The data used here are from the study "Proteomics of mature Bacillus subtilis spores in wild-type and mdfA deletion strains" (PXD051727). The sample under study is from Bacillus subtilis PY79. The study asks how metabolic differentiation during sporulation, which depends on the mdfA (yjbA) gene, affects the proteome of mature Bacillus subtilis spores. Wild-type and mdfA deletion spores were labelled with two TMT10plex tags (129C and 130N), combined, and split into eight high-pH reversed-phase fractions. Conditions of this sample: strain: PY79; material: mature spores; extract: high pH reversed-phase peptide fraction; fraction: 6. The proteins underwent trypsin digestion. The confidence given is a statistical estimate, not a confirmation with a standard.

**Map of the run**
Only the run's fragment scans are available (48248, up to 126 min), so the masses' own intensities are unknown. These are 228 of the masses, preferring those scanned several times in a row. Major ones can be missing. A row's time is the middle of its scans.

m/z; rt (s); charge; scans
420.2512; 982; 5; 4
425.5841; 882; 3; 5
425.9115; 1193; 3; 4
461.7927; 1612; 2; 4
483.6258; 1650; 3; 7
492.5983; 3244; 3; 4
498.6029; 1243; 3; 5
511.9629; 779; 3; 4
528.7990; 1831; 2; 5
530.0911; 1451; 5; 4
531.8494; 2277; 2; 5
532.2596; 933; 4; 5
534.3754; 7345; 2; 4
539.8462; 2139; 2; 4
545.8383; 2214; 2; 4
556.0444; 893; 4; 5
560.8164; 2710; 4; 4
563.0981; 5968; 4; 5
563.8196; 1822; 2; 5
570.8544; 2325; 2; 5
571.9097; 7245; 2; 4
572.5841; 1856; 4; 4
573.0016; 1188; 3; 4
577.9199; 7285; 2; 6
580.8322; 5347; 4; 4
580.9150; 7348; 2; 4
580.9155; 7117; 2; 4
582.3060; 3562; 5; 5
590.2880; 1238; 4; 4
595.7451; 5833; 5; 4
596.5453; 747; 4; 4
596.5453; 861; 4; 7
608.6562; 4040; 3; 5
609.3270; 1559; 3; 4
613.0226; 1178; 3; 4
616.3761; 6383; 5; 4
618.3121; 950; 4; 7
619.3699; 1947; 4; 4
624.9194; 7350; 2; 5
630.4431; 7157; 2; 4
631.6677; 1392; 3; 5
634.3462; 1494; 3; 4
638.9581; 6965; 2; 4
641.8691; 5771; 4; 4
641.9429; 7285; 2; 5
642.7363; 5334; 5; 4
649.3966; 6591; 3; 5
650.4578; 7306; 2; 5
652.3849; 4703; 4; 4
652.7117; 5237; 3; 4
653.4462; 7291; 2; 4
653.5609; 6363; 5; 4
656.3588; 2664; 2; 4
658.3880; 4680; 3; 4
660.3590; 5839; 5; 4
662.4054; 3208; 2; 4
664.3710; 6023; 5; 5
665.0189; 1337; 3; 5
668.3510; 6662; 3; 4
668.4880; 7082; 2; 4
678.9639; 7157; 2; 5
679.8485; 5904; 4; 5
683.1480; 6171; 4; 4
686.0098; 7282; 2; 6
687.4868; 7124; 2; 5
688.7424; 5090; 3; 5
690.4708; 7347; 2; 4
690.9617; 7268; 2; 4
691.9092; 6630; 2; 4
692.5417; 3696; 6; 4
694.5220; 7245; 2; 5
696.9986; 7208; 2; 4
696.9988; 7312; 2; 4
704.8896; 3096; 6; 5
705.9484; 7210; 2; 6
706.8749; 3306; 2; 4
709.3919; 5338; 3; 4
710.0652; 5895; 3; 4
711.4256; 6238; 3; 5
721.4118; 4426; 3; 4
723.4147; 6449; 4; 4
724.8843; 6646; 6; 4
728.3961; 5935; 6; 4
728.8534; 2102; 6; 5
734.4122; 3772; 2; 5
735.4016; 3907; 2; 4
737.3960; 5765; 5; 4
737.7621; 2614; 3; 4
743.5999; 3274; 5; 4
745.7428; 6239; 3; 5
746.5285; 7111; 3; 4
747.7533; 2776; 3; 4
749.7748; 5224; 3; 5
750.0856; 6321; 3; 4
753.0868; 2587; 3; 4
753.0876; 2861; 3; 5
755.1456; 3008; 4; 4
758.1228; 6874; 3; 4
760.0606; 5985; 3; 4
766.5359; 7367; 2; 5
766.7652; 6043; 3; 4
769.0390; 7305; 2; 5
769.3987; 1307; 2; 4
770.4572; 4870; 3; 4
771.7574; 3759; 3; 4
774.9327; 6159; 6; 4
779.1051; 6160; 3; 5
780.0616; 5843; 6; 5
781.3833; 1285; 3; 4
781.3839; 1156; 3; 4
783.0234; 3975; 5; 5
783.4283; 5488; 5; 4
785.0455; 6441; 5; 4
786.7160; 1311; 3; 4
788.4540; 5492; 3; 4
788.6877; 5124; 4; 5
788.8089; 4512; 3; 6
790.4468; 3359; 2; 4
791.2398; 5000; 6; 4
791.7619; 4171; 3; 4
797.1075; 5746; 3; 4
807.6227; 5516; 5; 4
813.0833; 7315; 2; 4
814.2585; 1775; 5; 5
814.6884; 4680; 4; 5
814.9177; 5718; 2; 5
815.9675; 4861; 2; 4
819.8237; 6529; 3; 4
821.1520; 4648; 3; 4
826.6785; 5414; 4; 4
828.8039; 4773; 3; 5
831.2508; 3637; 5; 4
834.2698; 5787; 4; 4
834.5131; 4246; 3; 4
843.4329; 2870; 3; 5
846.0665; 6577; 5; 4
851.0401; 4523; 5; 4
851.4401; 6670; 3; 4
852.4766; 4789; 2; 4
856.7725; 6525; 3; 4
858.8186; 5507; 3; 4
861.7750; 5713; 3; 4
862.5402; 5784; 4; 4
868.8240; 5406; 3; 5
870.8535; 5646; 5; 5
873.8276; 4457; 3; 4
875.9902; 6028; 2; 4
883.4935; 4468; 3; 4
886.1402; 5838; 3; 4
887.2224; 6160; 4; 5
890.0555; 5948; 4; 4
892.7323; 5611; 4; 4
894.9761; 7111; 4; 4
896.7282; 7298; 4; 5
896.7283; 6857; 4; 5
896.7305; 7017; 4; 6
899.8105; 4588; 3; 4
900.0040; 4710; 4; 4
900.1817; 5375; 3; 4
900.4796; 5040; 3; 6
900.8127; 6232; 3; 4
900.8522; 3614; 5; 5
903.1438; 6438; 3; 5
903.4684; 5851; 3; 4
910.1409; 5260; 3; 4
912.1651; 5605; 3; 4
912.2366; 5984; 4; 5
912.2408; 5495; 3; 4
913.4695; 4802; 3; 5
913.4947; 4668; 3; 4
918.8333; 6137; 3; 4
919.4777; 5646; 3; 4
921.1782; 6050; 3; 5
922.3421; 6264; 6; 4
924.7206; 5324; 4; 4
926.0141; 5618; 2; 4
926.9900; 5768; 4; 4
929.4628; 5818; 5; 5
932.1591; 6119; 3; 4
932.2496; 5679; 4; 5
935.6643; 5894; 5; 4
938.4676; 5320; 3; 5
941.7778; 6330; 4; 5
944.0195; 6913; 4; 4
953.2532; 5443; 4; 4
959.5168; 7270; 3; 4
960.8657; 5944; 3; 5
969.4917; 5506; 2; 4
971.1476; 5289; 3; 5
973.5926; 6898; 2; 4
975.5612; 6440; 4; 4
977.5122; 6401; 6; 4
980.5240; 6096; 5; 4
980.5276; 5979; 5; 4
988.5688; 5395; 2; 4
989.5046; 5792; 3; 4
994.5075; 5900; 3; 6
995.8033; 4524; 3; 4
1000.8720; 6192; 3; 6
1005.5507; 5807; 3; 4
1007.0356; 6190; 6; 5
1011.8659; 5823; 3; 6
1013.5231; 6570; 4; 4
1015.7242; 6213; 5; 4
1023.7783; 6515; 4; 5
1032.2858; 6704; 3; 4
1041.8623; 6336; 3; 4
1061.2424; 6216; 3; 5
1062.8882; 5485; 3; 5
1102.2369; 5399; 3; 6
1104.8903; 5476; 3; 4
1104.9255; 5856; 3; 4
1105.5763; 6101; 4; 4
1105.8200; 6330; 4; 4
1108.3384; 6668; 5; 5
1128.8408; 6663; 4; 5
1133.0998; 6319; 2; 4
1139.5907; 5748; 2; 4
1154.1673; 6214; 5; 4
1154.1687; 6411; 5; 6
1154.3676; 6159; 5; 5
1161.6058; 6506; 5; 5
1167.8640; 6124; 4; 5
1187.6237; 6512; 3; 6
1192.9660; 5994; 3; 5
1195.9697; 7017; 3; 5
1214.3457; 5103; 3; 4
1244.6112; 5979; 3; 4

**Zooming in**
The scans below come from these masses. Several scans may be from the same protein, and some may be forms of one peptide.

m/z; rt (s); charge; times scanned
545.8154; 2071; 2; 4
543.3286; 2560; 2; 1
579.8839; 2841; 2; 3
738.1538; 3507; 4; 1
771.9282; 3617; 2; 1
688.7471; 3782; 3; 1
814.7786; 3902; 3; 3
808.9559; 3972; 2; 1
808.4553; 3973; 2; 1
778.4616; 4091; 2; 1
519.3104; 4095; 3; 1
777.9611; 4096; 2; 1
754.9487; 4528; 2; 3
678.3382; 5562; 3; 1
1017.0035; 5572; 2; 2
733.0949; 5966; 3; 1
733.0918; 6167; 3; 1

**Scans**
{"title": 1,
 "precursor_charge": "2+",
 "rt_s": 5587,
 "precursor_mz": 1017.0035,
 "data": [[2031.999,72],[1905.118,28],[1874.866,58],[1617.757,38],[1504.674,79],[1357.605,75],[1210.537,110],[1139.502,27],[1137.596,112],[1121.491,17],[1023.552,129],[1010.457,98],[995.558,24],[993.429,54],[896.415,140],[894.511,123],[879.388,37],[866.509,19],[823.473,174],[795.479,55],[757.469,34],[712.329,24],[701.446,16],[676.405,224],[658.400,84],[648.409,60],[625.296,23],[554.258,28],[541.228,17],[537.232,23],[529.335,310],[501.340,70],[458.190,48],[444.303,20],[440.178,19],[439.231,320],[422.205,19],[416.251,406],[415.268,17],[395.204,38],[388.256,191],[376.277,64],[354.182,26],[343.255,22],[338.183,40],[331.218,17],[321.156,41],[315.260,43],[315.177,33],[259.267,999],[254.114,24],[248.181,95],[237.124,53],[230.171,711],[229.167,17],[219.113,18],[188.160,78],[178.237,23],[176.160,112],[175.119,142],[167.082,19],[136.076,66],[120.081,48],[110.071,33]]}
Matched peaks: 120.081 = Imm-F, 136.076 = Imm-Y, 175.119 = y1, 219.113 = internal FA, 230.171 = cleaved tag, 321.156 = y2-17, 338.183 = y2, 388.256 = a1, 416.251 = b1, 422.205 = y3-17, 439.231 = y3, 458.190 = internal PSSAD, 501.340 = a2, 529.335 = b2, 537.232 = y4-17, 554.258 = y4, 625.296 = y5, 648.409 = a3, 658.400 = b3-18, 676.405 = b3, 712.329 = y6, 795.479 = a4, 823.473 = b4, 866.509 = a5, 879.388 = y8-17, 894.511 = b5, 896.415 = y8, 993.429 = y9-17, 995.558 = a6, 1010.457 = y9, 1023.552 = b6, 1121.491 = y10-18, 1137.596 = b7, 1139.502 = y10, 1210.537 = y11, 1357.605 = y12, 1504.674 = y13, 1617.757 = y14
Candidate peptides: {"(tmt)-WLFFAENPSSADTYR": "99%"}
Protein: Putative ribosomal N-acetyltransferase YdaF (ydaF, P96579)

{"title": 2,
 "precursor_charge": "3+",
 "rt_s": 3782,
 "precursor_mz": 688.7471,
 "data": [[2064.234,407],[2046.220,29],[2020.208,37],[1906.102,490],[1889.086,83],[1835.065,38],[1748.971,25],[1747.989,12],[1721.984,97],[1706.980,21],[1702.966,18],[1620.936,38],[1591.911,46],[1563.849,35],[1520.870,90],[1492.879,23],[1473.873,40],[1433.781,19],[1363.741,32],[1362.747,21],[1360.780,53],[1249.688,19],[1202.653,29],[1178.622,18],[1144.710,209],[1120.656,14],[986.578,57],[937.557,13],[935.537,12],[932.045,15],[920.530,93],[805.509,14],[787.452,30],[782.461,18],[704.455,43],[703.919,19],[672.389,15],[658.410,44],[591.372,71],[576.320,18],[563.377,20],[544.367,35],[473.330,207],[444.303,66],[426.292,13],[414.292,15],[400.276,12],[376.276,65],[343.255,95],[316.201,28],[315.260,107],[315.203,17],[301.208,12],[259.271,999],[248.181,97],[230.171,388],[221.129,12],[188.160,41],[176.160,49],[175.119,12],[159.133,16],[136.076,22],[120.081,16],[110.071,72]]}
Matched peaks: 120.081 = Imm-F, 230.171 = cleaved tag, 315.260 = a1, 343.255 = b1, 376.276 = y1, 426.292 = b2-18, 444.303 = b2, 473.330 = y2, 544.367 = y3, 563.377 = a3, 591.372 = b3, 658.410 = y4, 672.389 = y8-17(2+), 703.919 = b8(2+), 704.455 = b4, 787.452 = y5, 805.509 = b5, 920.530 = b6, 1144.710 = y6, 1360.780 = y8, 1473.873 = y9, 1492.879 = a9, 1520.870 = b9, 1591.911 = b10, 1620.936 = y10, 1721.984 = y11, 2064.234 = parent
Candidate peptides: {"(tmt)-ITFITDK(tmt)ENAPK(tmt)": "99%"}
Protein: Uncharacterized protein YqhG (yqhG, P54508)

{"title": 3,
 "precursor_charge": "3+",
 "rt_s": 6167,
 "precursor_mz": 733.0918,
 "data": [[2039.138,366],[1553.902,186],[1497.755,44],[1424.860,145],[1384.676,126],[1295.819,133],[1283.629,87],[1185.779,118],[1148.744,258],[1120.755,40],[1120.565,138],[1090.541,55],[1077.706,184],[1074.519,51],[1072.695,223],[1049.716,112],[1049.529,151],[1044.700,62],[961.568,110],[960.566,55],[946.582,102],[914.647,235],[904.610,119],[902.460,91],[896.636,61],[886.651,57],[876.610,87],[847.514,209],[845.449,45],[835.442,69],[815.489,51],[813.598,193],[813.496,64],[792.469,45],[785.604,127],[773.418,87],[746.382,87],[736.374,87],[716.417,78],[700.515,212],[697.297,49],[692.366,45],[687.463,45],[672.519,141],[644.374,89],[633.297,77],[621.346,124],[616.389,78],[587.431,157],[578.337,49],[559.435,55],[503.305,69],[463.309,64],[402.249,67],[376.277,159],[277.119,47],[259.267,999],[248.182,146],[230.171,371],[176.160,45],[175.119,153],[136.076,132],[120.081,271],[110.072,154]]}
Matched peaks: 120.081 = Imm-F, 136.076 = Imm-Y, 175.119 = y1, 230.171 = cleaved tag, 277.119 = internal FE, 402.249 = y3, 559.435 = a1, 587.431 = b1, 644.374 = y5, 672.519 = a2, 700.515 = b2, 773.418 = y6, 785.604 = a3, 813.598 = b3, 886.651 = a4, 896.636 = b4-18, 902.460 = y7, 914.647 = b4, 1049.529 = y8, 1049.716 = a5, 1077.706 = b5, 1120.565 = y9, 1120.755 = a6, 1148.744 = b6, 1283.629 = y10, 1295.819 = b7, 1384.676 = y11, 1424.860 = b8, 1497.755 = y12, 1553.902 = b9
Candidate peptides: {"(tmt)-K(tmt)LITYAFEELELNR": "99%"}
Protein: Putative ribosomal N-acetyltransferase YdaF (ydaF, P96579)

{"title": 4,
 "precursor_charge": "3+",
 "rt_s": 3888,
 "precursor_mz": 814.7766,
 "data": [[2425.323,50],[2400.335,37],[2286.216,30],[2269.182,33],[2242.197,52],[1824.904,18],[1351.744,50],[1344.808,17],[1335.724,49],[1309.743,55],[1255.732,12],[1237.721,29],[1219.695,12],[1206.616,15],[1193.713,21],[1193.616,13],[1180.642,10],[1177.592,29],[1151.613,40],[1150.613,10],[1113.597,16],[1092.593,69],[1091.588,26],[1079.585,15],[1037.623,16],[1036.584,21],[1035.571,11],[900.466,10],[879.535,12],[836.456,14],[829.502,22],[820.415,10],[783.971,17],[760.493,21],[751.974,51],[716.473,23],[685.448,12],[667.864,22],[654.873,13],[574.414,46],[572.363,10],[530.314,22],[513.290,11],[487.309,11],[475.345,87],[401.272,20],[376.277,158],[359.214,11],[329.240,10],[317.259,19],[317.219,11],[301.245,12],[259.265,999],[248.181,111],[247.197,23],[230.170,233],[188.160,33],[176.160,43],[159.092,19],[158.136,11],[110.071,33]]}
Matched peaks: none made
Candidate peptides: no confident match

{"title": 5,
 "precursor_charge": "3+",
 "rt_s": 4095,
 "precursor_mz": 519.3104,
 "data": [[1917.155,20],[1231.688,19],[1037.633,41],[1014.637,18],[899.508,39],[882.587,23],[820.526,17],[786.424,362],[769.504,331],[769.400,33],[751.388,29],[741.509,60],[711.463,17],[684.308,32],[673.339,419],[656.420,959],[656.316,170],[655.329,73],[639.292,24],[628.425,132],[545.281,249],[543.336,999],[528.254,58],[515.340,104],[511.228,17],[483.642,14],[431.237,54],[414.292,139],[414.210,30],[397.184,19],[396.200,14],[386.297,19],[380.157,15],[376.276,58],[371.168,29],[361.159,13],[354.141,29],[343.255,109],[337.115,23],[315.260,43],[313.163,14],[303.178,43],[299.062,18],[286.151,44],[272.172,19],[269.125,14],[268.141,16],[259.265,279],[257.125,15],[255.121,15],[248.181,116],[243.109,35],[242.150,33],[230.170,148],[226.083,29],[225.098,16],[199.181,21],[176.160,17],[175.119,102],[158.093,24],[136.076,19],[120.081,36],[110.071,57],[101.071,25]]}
Matched peaks: 101.071 = Imm-Q, 158.093 = y1-17, 175.119 = y1, 230.170 = cleaved tag, 242.150 = internal IQ, 243.109 = internal QN, 257.125 = internal QQ, 286.151 = y2-17, 303.178 = y2, 315.260 = a1, 343.255 = b1, 371.168 = internal QNQ, 386.297 = a2, 414.210 = y3-17, 414.292 = b2, 431.237 = y3, 515.340 = a3, 528.254 = y4-17, 543.336 = b3, 545.281 = y4, 628.425 = a4, 656.316 = y5-17, 656.420 = b4, 673.339 = y5, 741.509 = a5, 769.400 = y6-17, 769.504 = b5, 786.424 = y6, 882.587 = b6, 899.508 = y7
Candidate peptides: {"(tmt)-LAELIIQNQQR at M+1": "99%"}
Protein: Putative ribosomal N-acetyltransferase YdaF (ydaF, P96579)

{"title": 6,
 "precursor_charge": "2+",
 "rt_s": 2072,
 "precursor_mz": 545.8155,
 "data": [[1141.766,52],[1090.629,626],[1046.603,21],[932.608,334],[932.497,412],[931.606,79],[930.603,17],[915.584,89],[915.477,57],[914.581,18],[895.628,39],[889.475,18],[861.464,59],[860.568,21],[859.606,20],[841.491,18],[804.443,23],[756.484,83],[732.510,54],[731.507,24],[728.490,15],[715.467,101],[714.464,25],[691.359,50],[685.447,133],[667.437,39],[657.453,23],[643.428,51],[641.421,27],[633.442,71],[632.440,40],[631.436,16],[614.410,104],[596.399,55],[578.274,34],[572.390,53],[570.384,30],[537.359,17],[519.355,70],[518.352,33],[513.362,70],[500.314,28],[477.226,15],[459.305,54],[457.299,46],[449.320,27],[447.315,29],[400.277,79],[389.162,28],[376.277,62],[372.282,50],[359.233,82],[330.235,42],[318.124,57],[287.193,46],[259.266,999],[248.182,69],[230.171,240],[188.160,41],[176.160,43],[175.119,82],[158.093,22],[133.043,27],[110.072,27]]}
Matched peaks: 133.043 = Imm-C(cam), 158.093 = y1-17, 175.119 = y1, 230.171 = cleaved tag, 287.193 = b1, 318.124 = y2-17, 372.282 = a2, 389.162 = y3-17, 400.277 = b2, 477.226 = y4, 513.362 = b3, 578.274 = y5, 596.399 = b4-18, 614.410 = b4, 657.453 = a5, 667.437 = b5-18, 685.447 = b5, 691.359 = y6, 728.490 = a6, 756.484 = b6, 804.443 = y7, 1090.629 = parent
Candidate peptides: {"(tmt)-GIITAAC(cam)R": "99%"}
Protein: Putative ribosomal N-acetyltransferase YdaF (ydaF, P96579)

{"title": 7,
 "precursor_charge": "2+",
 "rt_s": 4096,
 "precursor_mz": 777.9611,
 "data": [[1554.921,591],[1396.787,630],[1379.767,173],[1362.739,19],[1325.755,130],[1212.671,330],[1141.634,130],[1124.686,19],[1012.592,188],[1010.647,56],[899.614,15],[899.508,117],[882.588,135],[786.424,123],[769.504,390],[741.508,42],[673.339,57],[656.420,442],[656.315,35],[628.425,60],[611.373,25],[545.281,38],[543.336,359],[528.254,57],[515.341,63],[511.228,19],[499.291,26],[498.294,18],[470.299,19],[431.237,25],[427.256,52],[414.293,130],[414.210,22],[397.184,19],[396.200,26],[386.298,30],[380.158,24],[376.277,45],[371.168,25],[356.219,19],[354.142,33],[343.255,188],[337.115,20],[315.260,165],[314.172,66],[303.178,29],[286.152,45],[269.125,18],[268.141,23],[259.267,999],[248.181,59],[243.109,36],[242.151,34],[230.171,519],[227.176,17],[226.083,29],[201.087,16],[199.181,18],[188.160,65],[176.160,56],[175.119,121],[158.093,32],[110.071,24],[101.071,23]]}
Matched peaks: 101.071 = Imm-Q, 158.093 = y1-17, 175.119 = y1, 199.181 = internal LI-28, 201.087 = internal AE, 227.176 = internal LI, 230.171 = cleaved tag, 242.151 = internal IQ, 243.109 = internal QN, 286.152 = y2-17, 303.178 = y2, 314.172 = internal AEL, 315.260 = a1, 343.255 = b1, 356.219 = internal ELI, 371.168 = internal QNQ, 386.298 = a2, 414.210 = y3-17, 414.293 = b2, 427.256 = internal AELI, 431.237 = y3, 515.341 = a3, 528.254 = y4-17, 543.336 = b3, 545.281 = y4, 628.425 = a4, 656.315 = y5-17, 656.420 = b4, 673.339 = y5, 741.508 = a5, 769.504 = b5, 786.424 = y6, 882.588 = b6, 899.508 = y7, 1010.647 = b7, 1012.592 = y8, 1124.686 = b8, 1141.634 = y9, 1212.671 = y10, 1554.921 = parent
Candidate peptides: {"(tmt)-LAELIIQNQQR": "99%"}
Protein: Putative ribosomal N-acetyltransferase YdaF (ydaF, P96579)

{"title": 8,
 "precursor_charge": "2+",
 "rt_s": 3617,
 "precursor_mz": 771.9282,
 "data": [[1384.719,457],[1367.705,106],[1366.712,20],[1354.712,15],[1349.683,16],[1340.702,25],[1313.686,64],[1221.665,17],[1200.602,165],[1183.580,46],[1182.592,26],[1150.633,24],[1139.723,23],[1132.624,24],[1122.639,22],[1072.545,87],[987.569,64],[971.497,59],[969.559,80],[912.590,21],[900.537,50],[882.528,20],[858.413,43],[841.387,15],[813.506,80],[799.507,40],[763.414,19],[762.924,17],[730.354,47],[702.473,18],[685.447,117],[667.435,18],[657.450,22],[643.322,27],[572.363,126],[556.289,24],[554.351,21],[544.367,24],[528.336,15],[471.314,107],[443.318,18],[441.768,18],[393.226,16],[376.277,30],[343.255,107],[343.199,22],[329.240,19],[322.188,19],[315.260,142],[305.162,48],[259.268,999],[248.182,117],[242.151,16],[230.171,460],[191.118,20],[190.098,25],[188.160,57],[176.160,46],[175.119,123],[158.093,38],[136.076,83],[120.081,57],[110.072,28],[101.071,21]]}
Matched peaks: 101.071 = Imm-Q, 120.081 = Imm-F, 136.076 = Imm-Y, 158.093 = y1-17, 175.119 = y1, 230.171 = cleaved tag, 242.151 = internal LQ, 305.162 = y2-17, 315.260 = a1, 322.188 = y2, 343.199 = internal QTL, 343.255 = b1, 393.226 = y3, 443.318 = a2, 471.314 = b2, 544.367 = a3, 554.351 = b3-18, 556.289 = y4, 572.363 = b3, 643.322 = y5, 657.450 = a4, 667.435 = b4-18, 685.447 = b4, 730.354 = y6, 762.924 = parent-18(2+), 763.414 = parent-17(2+), 813.506 = b5, 841.387 = y7-17, 858.413 = y7, 882.528 = b6-18, 900.537 = b6, 969.559 = b7-18, 971.497 = y8, 987.569 = b7, 1072.545 = y9, 1122.639 = a8, 1132.624 = b8-18, 1150.633 = b8, 1182.592 = y10-18, 1183.580 = y10-17, 1200.602 = y10, 1221.665 = b9
Candidate peptides: {"(tmt)-IQTLQSSYAFR": "99%"}
Protein: Exodeoxyribonuclease 7 large subunit (xseA, P54521)

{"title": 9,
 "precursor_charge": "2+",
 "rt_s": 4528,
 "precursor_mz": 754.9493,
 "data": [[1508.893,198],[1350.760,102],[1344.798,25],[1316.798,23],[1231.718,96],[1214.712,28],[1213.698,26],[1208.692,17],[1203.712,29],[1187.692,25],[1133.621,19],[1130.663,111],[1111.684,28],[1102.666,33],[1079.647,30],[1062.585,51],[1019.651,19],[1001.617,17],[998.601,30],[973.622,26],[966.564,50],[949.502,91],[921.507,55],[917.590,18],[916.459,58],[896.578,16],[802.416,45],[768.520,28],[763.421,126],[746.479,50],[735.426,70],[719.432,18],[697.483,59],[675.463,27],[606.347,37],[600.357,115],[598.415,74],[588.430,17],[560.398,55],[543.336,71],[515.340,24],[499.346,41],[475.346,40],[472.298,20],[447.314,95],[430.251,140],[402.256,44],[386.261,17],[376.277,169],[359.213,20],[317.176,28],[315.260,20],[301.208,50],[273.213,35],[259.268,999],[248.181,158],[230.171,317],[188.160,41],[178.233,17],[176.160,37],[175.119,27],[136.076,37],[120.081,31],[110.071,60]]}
Matched peaks: 136.076 = Imm-Y, 230.171 = cleaved tag, 273.213 = a1, 301.208 = b1, 376.277 = y1, 402.256 = a2, 430.251 = b2, 447.314 = y2, 515.340 = a3, 543.336 = b3, 560.398 = y3, 600.357 = b4, 735.426 = a5, 746.479 = y4, 763.421 = b5, 921.507 = a6, 949.502 = b6, 966.564 = y6, 1062.585 = b7, 1079.647 = y7, 1133.621 = b8, 1208.692 = y8, 1508.893 = parent
Candidate peptides: {"(tmt)-AEIGYWIAK(tmt)": "99%"}
Protein: Putative ribosomal N-acetyltransferase YdaF (ydaF, P96579)

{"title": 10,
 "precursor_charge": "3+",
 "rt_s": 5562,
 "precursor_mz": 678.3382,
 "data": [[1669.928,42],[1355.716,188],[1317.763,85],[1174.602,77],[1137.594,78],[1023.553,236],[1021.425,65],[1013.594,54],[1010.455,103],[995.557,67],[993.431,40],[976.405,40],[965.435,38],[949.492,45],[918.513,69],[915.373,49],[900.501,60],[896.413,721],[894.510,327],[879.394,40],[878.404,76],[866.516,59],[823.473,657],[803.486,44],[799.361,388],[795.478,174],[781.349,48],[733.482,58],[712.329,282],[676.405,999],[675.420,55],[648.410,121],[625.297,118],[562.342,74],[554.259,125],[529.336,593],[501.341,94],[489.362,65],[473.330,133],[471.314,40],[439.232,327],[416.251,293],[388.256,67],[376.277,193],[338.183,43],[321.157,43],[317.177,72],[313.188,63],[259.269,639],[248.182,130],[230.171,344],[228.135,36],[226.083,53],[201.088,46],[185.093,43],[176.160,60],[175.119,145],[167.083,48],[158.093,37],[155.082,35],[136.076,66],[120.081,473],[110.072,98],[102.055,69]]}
The same neutral mass as scan 1, at another charge and at about the same time. Recurring here: that scan's y1, y2, y3, y4, y5, y6, y8 and y9.
Matched peaks: 102.055 = Imm-E, 120.081 = Imm-F, 136.076 = Imm-Y, 158.093 = y1-17, 167.083 = internal PS-18, 175.119 = y1, 185.093 = internal PS, 201.088 = internal AE, 230.171 = cleaved tag, 321.157 = y2-17, 338.183 = y2, 388.256 = a1, 416.251 = b1, 439.232 = y3, 501.341 = a2, 529.336 = b2, 554.259 = y4, 625.297 = y5, 648.410 = a3, 676.405 = b3, 712.329 = y6, 781.349 = y7-18, 795.478 = a4, 799.361 = y7, 823.473 = b4, 866.516 = a5, 878.404 = y8-18, 879.394 = y8-17, 894.510 = b5, 896.413 = y8, 993.431 = y9-17, 995.557 = a6, 1010.455 = y9, 1023.553 = b6, 1137.594 = b7
Candidate peptides: {"(tmt)-WLFFAENPSSADTYR": "99%"}
Protein: Putative ribosomal N-acetyltransferase YdaF (ydaF, P96579)

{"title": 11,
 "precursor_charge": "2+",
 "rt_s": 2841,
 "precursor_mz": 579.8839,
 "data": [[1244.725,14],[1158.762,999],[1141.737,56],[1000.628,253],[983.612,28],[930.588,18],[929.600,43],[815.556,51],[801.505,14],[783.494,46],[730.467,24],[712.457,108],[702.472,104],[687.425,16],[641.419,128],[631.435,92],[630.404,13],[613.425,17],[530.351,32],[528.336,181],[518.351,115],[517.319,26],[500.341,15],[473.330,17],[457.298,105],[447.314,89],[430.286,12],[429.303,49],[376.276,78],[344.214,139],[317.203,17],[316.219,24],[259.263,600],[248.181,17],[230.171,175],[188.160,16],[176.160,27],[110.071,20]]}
Matched peaks: 230.171 = cleaved tag, 316.219 = y4(2+), 344.214 = b1, 376.276 = y1, 429.303 = a2, 430.286 = y2-17, 447.314 = y2, 457.298 = b2, 500.341 = a3, 518.351 = y3, 528.336 = b3, 613.425 = y4-18, 631.435 = y4, 641.419 = b4, 702.472 = y5, 712.457 = b5, 783.494 = b6, 815.556 = y6, 1158.762 = parent
Candidate peptides: {"(tmt)-NLALAAK(tmt)": "99%"}
Protein: Large ribosomal subunit protein uL10 (rplJ, P42923)

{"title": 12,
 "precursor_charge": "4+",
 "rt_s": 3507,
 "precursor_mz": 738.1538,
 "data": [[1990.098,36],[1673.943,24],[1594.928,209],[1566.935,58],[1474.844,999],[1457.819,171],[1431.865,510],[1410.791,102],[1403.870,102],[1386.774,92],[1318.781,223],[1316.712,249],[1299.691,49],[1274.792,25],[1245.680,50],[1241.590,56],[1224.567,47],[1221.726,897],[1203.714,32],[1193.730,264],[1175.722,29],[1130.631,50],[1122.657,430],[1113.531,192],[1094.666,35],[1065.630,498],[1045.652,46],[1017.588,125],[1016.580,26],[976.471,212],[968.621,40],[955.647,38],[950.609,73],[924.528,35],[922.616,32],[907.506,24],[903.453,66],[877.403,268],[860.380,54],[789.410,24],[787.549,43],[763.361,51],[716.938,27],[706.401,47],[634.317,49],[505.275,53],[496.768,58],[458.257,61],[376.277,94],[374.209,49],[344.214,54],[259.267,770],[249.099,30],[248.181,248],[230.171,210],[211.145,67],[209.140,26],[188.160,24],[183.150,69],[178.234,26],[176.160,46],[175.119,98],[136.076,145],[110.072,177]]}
Matched peaks: 110.072 = Imm-H, 136.076 = Imm-Y, 175.119 = y1, 183.150 = internal PI-28, 211.145 = internal PI, 230.171 = cleaved tag, 374.209 = internal PIY, 505.275 = y5, 634.317 = y6, 763.361 = y7, 787.549 = b3, 860.380 = y8-17, 877.403 = y8, 922.616 = a4, 950.609 = b4, 976.471 = y9, 1065.630 = b5, 1094.666 = a6, 1113.531 = y10, 1122.657 = b6, 1193.730 = a7, 1203.714 = b7-18, 1221.726 = b7, 1224.567 = y11-17, 1241.590 = y11, 1318.781 = b8, 1403.870 = a9, 1431.865 = b9, 1566.935 = a10, 1594.928 = b10
Candidate peptides: {"(tmt)-K(tmt)VTYN(deam)GVPIYIQHVNEETGTAR at M+1": "90%"}
Protein: Small, acid-soluble spore protein H (sspH, O31552)

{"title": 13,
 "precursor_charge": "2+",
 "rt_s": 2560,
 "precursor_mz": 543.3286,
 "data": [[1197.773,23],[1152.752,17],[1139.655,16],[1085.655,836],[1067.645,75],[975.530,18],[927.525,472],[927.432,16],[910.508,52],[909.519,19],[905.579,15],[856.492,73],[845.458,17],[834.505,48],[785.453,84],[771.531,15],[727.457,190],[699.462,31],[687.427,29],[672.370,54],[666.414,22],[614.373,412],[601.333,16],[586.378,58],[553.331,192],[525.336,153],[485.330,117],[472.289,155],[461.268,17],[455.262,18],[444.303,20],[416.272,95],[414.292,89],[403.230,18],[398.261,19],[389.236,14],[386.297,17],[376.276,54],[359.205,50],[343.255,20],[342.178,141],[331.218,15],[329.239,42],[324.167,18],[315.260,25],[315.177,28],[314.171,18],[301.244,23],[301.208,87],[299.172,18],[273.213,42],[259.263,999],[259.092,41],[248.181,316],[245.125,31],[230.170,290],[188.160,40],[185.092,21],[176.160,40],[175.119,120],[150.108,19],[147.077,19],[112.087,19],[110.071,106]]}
Matched peaks: 112.087 = Imm-R-17, 175.119 = y1, 230.170 = cleaved tag, 245.125 = y2-17, 273.213 = a1, 301.208 = b1, 314.171 = internal LAE, 342.178 = y3-17, 359.205 = y3, 386.297 = a2, 414.292 = b2, 455.262 = y4-17, 472.289 = y4, 485.330 = b3, 586.378 = a4, 601.333 = y5, 614.373 = b4, 672.370 = y6, 699.462 = a5, 727.457 = b5, 785.453 = y7, 1085.655 = parent
Candidate peptides: {"(tmt)-ALAELPSR": "99%"}
Protein: Large ribosomal subunit protein uL10 (rplJ, P42923)

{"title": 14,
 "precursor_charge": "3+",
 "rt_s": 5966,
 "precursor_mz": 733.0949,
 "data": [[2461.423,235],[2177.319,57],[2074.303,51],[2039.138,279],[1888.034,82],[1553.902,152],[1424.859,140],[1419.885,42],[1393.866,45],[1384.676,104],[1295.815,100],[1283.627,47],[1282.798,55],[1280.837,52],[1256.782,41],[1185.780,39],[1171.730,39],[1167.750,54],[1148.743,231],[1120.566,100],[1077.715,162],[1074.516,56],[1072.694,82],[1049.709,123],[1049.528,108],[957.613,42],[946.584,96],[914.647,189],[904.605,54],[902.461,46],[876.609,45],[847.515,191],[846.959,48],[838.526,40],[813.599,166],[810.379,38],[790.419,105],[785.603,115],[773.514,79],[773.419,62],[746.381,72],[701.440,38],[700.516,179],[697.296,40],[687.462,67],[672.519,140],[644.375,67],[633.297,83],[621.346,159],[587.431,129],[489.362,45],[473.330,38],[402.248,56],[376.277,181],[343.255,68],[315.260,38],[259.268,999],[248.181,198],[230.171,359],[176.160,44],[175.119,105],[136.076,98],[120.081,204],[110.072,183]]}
The same precursor as scan 3, but 3 min earlier. The peaks in common include that scan's y3, y5, y6, y7, y8, y9, y10 and y11.
Matched peaks: 120.081 = Imm-F, 136.076 = Imm-Y, 175.119 = y1, 230.171 = cleaved tag, 402.248 = y3, 587.431 = b1, 644.375 = y5, 672.519 = a2, 700.516 = b2, 773.419 = y6, 785.603 = a3, 813.599 = b3, 902.461 = y7, 914.647 = b4, 1049.528 = y8, 1049.709 = a5, 1077.715 = b5, 1120.566 = y9, 1148.743 = b6, 1283.627 = y10, 1295.815 = b7, 1384.676 = y11, 1424.859 = b8, 1553.902 = b9
Candidate peptides: {"(tmt)-K(tmt)LITYAFEELELNR": "99%"}
Protein: Putative ribosomal N-acetyltransferase YdaF (ydaF, P96579)
Apparently also in the isolation window: (tmt)-IYDLIVLNNVLGGSM(ox)SSR (3+, m/z 732.74): 621.346 = b3, 697.296 = y7, 810.379 = y8, 847.515 = b5, 946.584 = b6

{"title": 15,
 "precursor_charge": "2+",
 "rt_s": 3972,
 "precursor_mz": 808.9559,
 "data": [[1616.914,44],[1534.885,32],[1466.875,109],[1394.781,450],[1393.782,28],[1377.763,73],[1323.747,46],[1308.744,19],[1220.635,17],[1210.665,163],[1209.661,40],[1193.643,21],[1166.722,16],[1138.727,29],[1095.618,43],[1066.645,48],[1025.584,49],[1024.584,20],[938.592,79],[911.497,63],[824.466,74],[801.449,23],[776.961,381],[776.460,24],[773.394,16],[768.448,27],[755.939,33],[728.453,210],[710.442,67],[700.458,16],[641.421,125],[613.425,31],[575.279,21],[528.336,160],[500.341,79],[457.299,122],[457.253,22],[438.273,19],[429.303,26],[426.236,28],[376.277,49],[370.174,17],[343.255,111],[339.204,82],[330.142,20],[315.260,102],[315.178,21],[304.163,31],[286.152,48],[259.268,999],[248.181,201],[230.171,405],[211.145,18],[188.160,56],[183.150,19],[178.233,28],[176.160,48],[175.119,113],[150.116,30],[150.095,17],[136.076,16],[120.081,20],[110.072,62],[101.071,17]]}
Matched peaks: 101.071 = Imm-Q, 175.119 = y1, 230.171 = cleaved tag, 286.152 = y2-18, 304.163 = y2, 315.260 = a1, 339.204 = internal PLQ, 343.255 = b1, 426.236 = internal SPLQ, 429.303 = a2, 438.273 = internal PLQV, 457.299 = b2, 500.341 = a3, 528.336 = b3, 613.425 = a4, 641.421 = b4, 700.458 = a5, 710.442 = b5-18, 728.453 = b5, 773.394 = y6-18, 776.460 = parent-64(2+), 776.961 = parent-64(2+) isotope, 824.466 = y7-64, 911.497 = y8-64, 938.592 = b7, 1024.584 = y9-64, 1025.584 = y9-64 isotope, 1066.645 = b8, 1095.618 = y10-64, 1209.661 = y11-64, 1210.665 = y11-64 isotope
Candidate peptides: {"(tmt)-LNALSPLQVM(ox)ER at M+1": "99%"}
Protein: Exodeoxyribonuclease 7 large subunit (xseA, P54521)

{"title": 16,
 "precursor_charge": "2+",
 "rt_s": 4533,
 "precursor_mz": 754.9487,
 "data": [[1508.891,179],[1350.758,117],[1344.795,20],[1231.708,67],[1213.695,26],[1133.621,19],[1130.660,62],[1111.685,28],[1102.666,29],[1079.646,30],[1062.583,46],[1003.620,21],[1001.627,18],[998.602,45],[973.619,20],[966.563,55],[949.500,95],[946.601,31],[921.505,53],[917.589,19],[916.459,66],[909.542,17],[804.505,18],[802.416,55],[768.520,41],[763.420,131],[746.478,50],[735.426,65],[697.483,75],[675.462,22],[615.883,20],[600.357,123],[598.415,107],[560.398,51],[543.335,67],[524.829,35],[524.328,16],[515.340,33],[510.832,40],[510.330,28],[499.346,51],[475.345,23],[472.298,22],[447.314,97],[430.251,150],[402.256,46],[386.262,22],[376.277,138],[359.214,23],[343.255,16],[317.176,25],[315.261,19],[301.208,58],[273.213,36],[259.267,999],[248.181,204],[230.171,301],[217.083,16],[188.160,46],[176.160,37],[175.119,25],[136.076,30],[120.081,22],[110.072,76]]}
The same precursor as scan 9 and at about the same time. Recurring here: scan 9's b7, b8, y1, y2, y3, y4, y6 and y7.
Matched peaks: 136.076 = Imm-Y, 230.171 = cleaved tag, 273.213 = a1, 301.208 = b1, 376.277 = y1, 402.256 = a2, 430.251 = b2, 447.314 = y2, 515.340 = a3, 543.335 = b3, 560.398 = y3, 600.357 = b4, 735.426 = a5, 746.478 = y4, 763.420 = b5, 909.542 = y5, 921.505 = a6, 949.500 = b6, 966.563 = y6, 1062.583 = b7, 1079.646 = y7, 1133.621 = b8, 1508.891 = parent
Candidate peptides: {"(tmt)-AEIGYWIAK(tmt)": "99%"}
Protein: Putative ribosomal N-acetyltransferase YdaF (ydaF, P96579)

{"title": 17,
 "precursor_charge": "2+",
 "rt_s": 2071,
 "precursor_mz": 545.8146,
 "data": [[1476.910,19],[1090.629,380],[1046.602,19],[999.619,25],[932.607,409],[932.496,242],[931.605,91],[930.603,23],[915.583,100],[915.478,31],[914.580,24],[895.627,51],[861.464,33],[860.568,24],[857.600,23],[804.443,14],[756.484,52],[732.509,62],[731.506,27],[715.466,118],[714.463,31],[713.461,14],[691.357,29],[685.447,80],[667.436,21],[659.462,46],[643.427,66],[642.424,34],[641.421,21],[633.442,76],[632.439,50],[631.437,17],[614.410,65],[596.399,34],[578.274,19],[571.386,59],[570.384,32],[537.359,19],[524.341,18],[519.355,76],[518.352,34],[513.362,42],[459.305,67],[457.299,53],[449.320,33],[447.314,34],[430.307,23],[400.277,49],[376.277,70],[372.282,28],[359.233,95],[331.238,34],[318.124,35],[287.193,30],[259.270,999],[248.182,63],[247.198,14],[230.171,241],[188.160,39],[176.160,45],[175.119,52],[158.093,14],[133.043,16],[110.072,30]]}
The same precursor as scan 6 and at about the same time. Recurring here: scan 6's b3, b4, b5, b6, y1, y5, y6 and y7.
Matched peaks: 133.043 = Imm-C(cam), 158.093 = y1-17, 175.119 = y1, 230.171 = cleaved tag, 287.193 = b1, 318.124 = y2-17, 372.282 = a2, 400.277 = b2, 513.362 = b3, 578.274 = y5, 596.399 = b4-18, 614.410 = b4, 667.436 = b5-18, 685.447 = b5, 691.357 = y6, 756.484 = b6, 804.443 = y7, 1090.629 = parent
Candidate peptides: {"(tmt)-GIITAAC(cam)R": "90%"}
Protein: Putative ribosomal N-acetyltransferase YdaF (ydaF, P96579)

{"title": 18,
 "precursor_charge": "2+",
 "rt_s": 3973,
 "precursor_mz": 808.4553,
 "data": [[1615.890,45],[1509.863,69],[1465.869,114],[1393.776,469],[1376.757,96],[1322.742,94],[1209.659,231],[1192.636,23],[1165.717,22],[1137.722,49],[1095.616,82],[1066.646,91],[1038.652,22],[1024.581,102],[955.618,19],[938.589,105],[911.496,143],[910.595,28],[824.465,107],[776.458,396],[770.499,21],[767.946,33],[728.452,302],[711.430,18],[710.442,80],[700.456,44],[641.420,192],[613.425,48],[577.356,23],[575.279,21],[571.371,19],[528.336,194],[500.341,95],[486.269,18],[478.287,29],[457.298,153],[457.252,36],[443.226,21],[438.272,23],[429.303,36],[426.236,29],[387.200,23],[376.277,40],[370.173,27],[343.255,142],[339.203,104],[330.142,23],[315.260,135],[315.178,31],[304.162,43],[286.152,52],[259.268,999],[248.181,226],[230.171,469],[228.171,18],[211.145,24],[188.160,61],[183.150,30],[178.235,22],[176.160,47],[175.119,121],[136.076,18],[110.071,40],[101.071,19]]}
Matched peaks: 101.071 = Imm-Q, 175.119 = y1, 230.171 = cleaved tag, 286.152 = y2-18, 304.162 = y2, 315.260 = a1, 339.203 = internal PLQ, 343.255 = b1, 387.200 = y6-18(2+), 426.236 = internal SPLQ, 429.303 = a2, 438.272 = internal PLQV, 457.298 = b2, 486.269 = y4-64, 500.341 = a3, 528.336 = b3, 613.425 = a4, 641.420 = b4, 700.456 = a5, 710.442 = b5-18, 711.430 = b5-17, 728.452 = b5, 776.458 = parent-64(2+), 824.465 = y7-64, 910.595 = a7, 911.496 = y8-64, 938.589 = b7, 1024.581 = y9-64, 1038.652 = a8, 1066.646 = b8, 1095.616 = y10-64, 1137.722 = a9, 1165.717 = b9, 1209.659 = y11-64
Candidate peptides: {"(tmt)-LNALSPLQVM(ox)ER": "99%"}
Protein: Exodeoxyribonuclease 7 large subunit (xseA, P54521)

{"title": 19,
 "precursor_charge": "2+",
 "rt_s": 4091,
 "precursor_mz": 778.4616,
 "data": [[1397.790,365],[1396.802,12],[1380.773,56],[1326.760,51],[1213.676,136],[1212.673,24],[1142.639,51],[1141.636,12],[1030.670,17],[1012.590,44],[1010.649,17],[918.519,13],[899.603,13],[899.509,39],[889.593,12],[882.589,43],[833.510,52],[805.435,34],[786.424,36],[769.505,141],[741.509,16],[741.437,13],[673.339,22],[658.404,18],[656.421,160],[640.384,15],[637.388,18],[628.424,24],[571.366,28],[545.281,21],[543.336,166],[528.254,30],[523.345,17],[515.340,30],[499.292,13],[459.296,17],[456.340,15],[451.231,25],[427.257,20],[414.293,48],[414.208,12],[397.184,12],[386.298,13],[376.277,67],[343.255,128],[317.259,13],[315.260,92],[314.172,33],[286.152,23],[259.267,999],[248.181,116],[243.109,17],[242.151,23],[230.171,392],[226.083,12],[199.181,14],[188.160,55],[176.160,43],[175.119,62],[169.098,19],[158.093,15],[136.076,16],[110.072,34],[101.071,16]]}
Matched peaks: 101.071 = Imm-Q, 158.093 = y1-17, 175.119 = y1, 230.171 = cleaved tag, 286.152 = y2-17, 314.172 = internal AEL, 315.260 = a1, 343.255 = b1, 386.298 = a2, 414.208 = y3-17, 414.293 = b2, 427.257 = internal AELI, 515.340 = a3, 528.254 = y4-17, 543.336 = b3, 545.281 = y4, 628.424 = a4, 656.421 = b4, 673.339 = y5, 741.509 = a5, 769.505 = b5, 786.424 = y6, 882.589 = b6, 899.509 = y7, 1010.649 = b7, 1012.590 = y8, 1141.636 = y9, 1142.639 = y9 isotope, 1212.673 = y10, 1213.676 = y10 isotope
Candidate peptides: {"(tmt)-LAELIIQNQQR at M+1": "99%"}
Protein: Putative ribosomal N-acetyltransferase YdaF (ydaF, P96579)

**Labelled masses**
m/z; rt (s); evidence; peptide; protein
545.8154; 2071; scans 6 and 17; (tmt)-GIITAAC(cam)R; ydaF
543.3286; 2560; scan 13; (tmt)-ALAELPSR; rplJ
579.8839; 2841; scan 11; (tmt)-NLALAAK(tmt); rplJ
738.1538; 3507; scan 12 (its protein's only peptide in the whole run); (tmt)-K(tmt)VTYN(deam)GVPIYIQHVNEETGTAR at M+1; sspH (rests on one peptide)
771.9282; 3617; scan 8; (tmt)-IQTLQSSYAFR; xseA
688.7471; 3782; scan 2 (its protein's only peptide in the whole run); (tmt)-ITFITDK(tmt)ENAPK(tmt); yqhG (rests on one peptide)
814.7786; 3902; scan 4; not assigned; -
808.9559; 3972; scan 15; (tmt)-LNALSPLQVM(ox)ER at M+1; xseA
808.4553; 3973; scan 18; (tmt)-LNALSPLQVM(ox)ER; xseA
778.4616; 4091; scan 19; (tmt)-LAELIIQNQQR at M+1; ydaF
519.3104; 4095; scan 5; (tmt)-LAELIIQNQQR at M+1; ydaF
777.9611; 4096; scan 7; (tmt)-LAELIIQNQQR; ydaF
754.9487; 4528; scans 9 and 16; (tmt)-AEIGYWIAK(tmt); ydaF
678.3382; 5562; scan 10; (tmt)-WLFFAENPSSADTYR; ydaF
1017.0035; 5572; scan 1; (tmt)-WLFFAENPSSADTYR; ydaF
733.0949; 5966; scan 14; (tmt)-K(tmt)LITYAFEELELNR; ydaF
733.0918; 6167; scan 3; (tmt)-K(tmt)LITYAFEELELNR; ydaF

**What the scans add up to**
- Scans 1, 3, 5, 6, 7, 9, 10, 14, 16, 17 and 19: 5 peptides of Putative ribosomal N-acetyltransferase YdaF (ydaF, P96579). These scans cover residues 23-33, 37-51, 94-102 and 108-129 of its 183 residues.
- Scans 8, 15 and 18: 2 peptides of Exodeoxyribonuclease 7 large subunit (xseA, P54521). These scans cover residues 295-305 and 392-403 of its 448 residues.
- Scans 11 and 13: 2 peptides of Large ribosomal subunit protein uL10 (rplJ, P42923). These scans cover residues 125-132 and 149-155 of its 166 residues.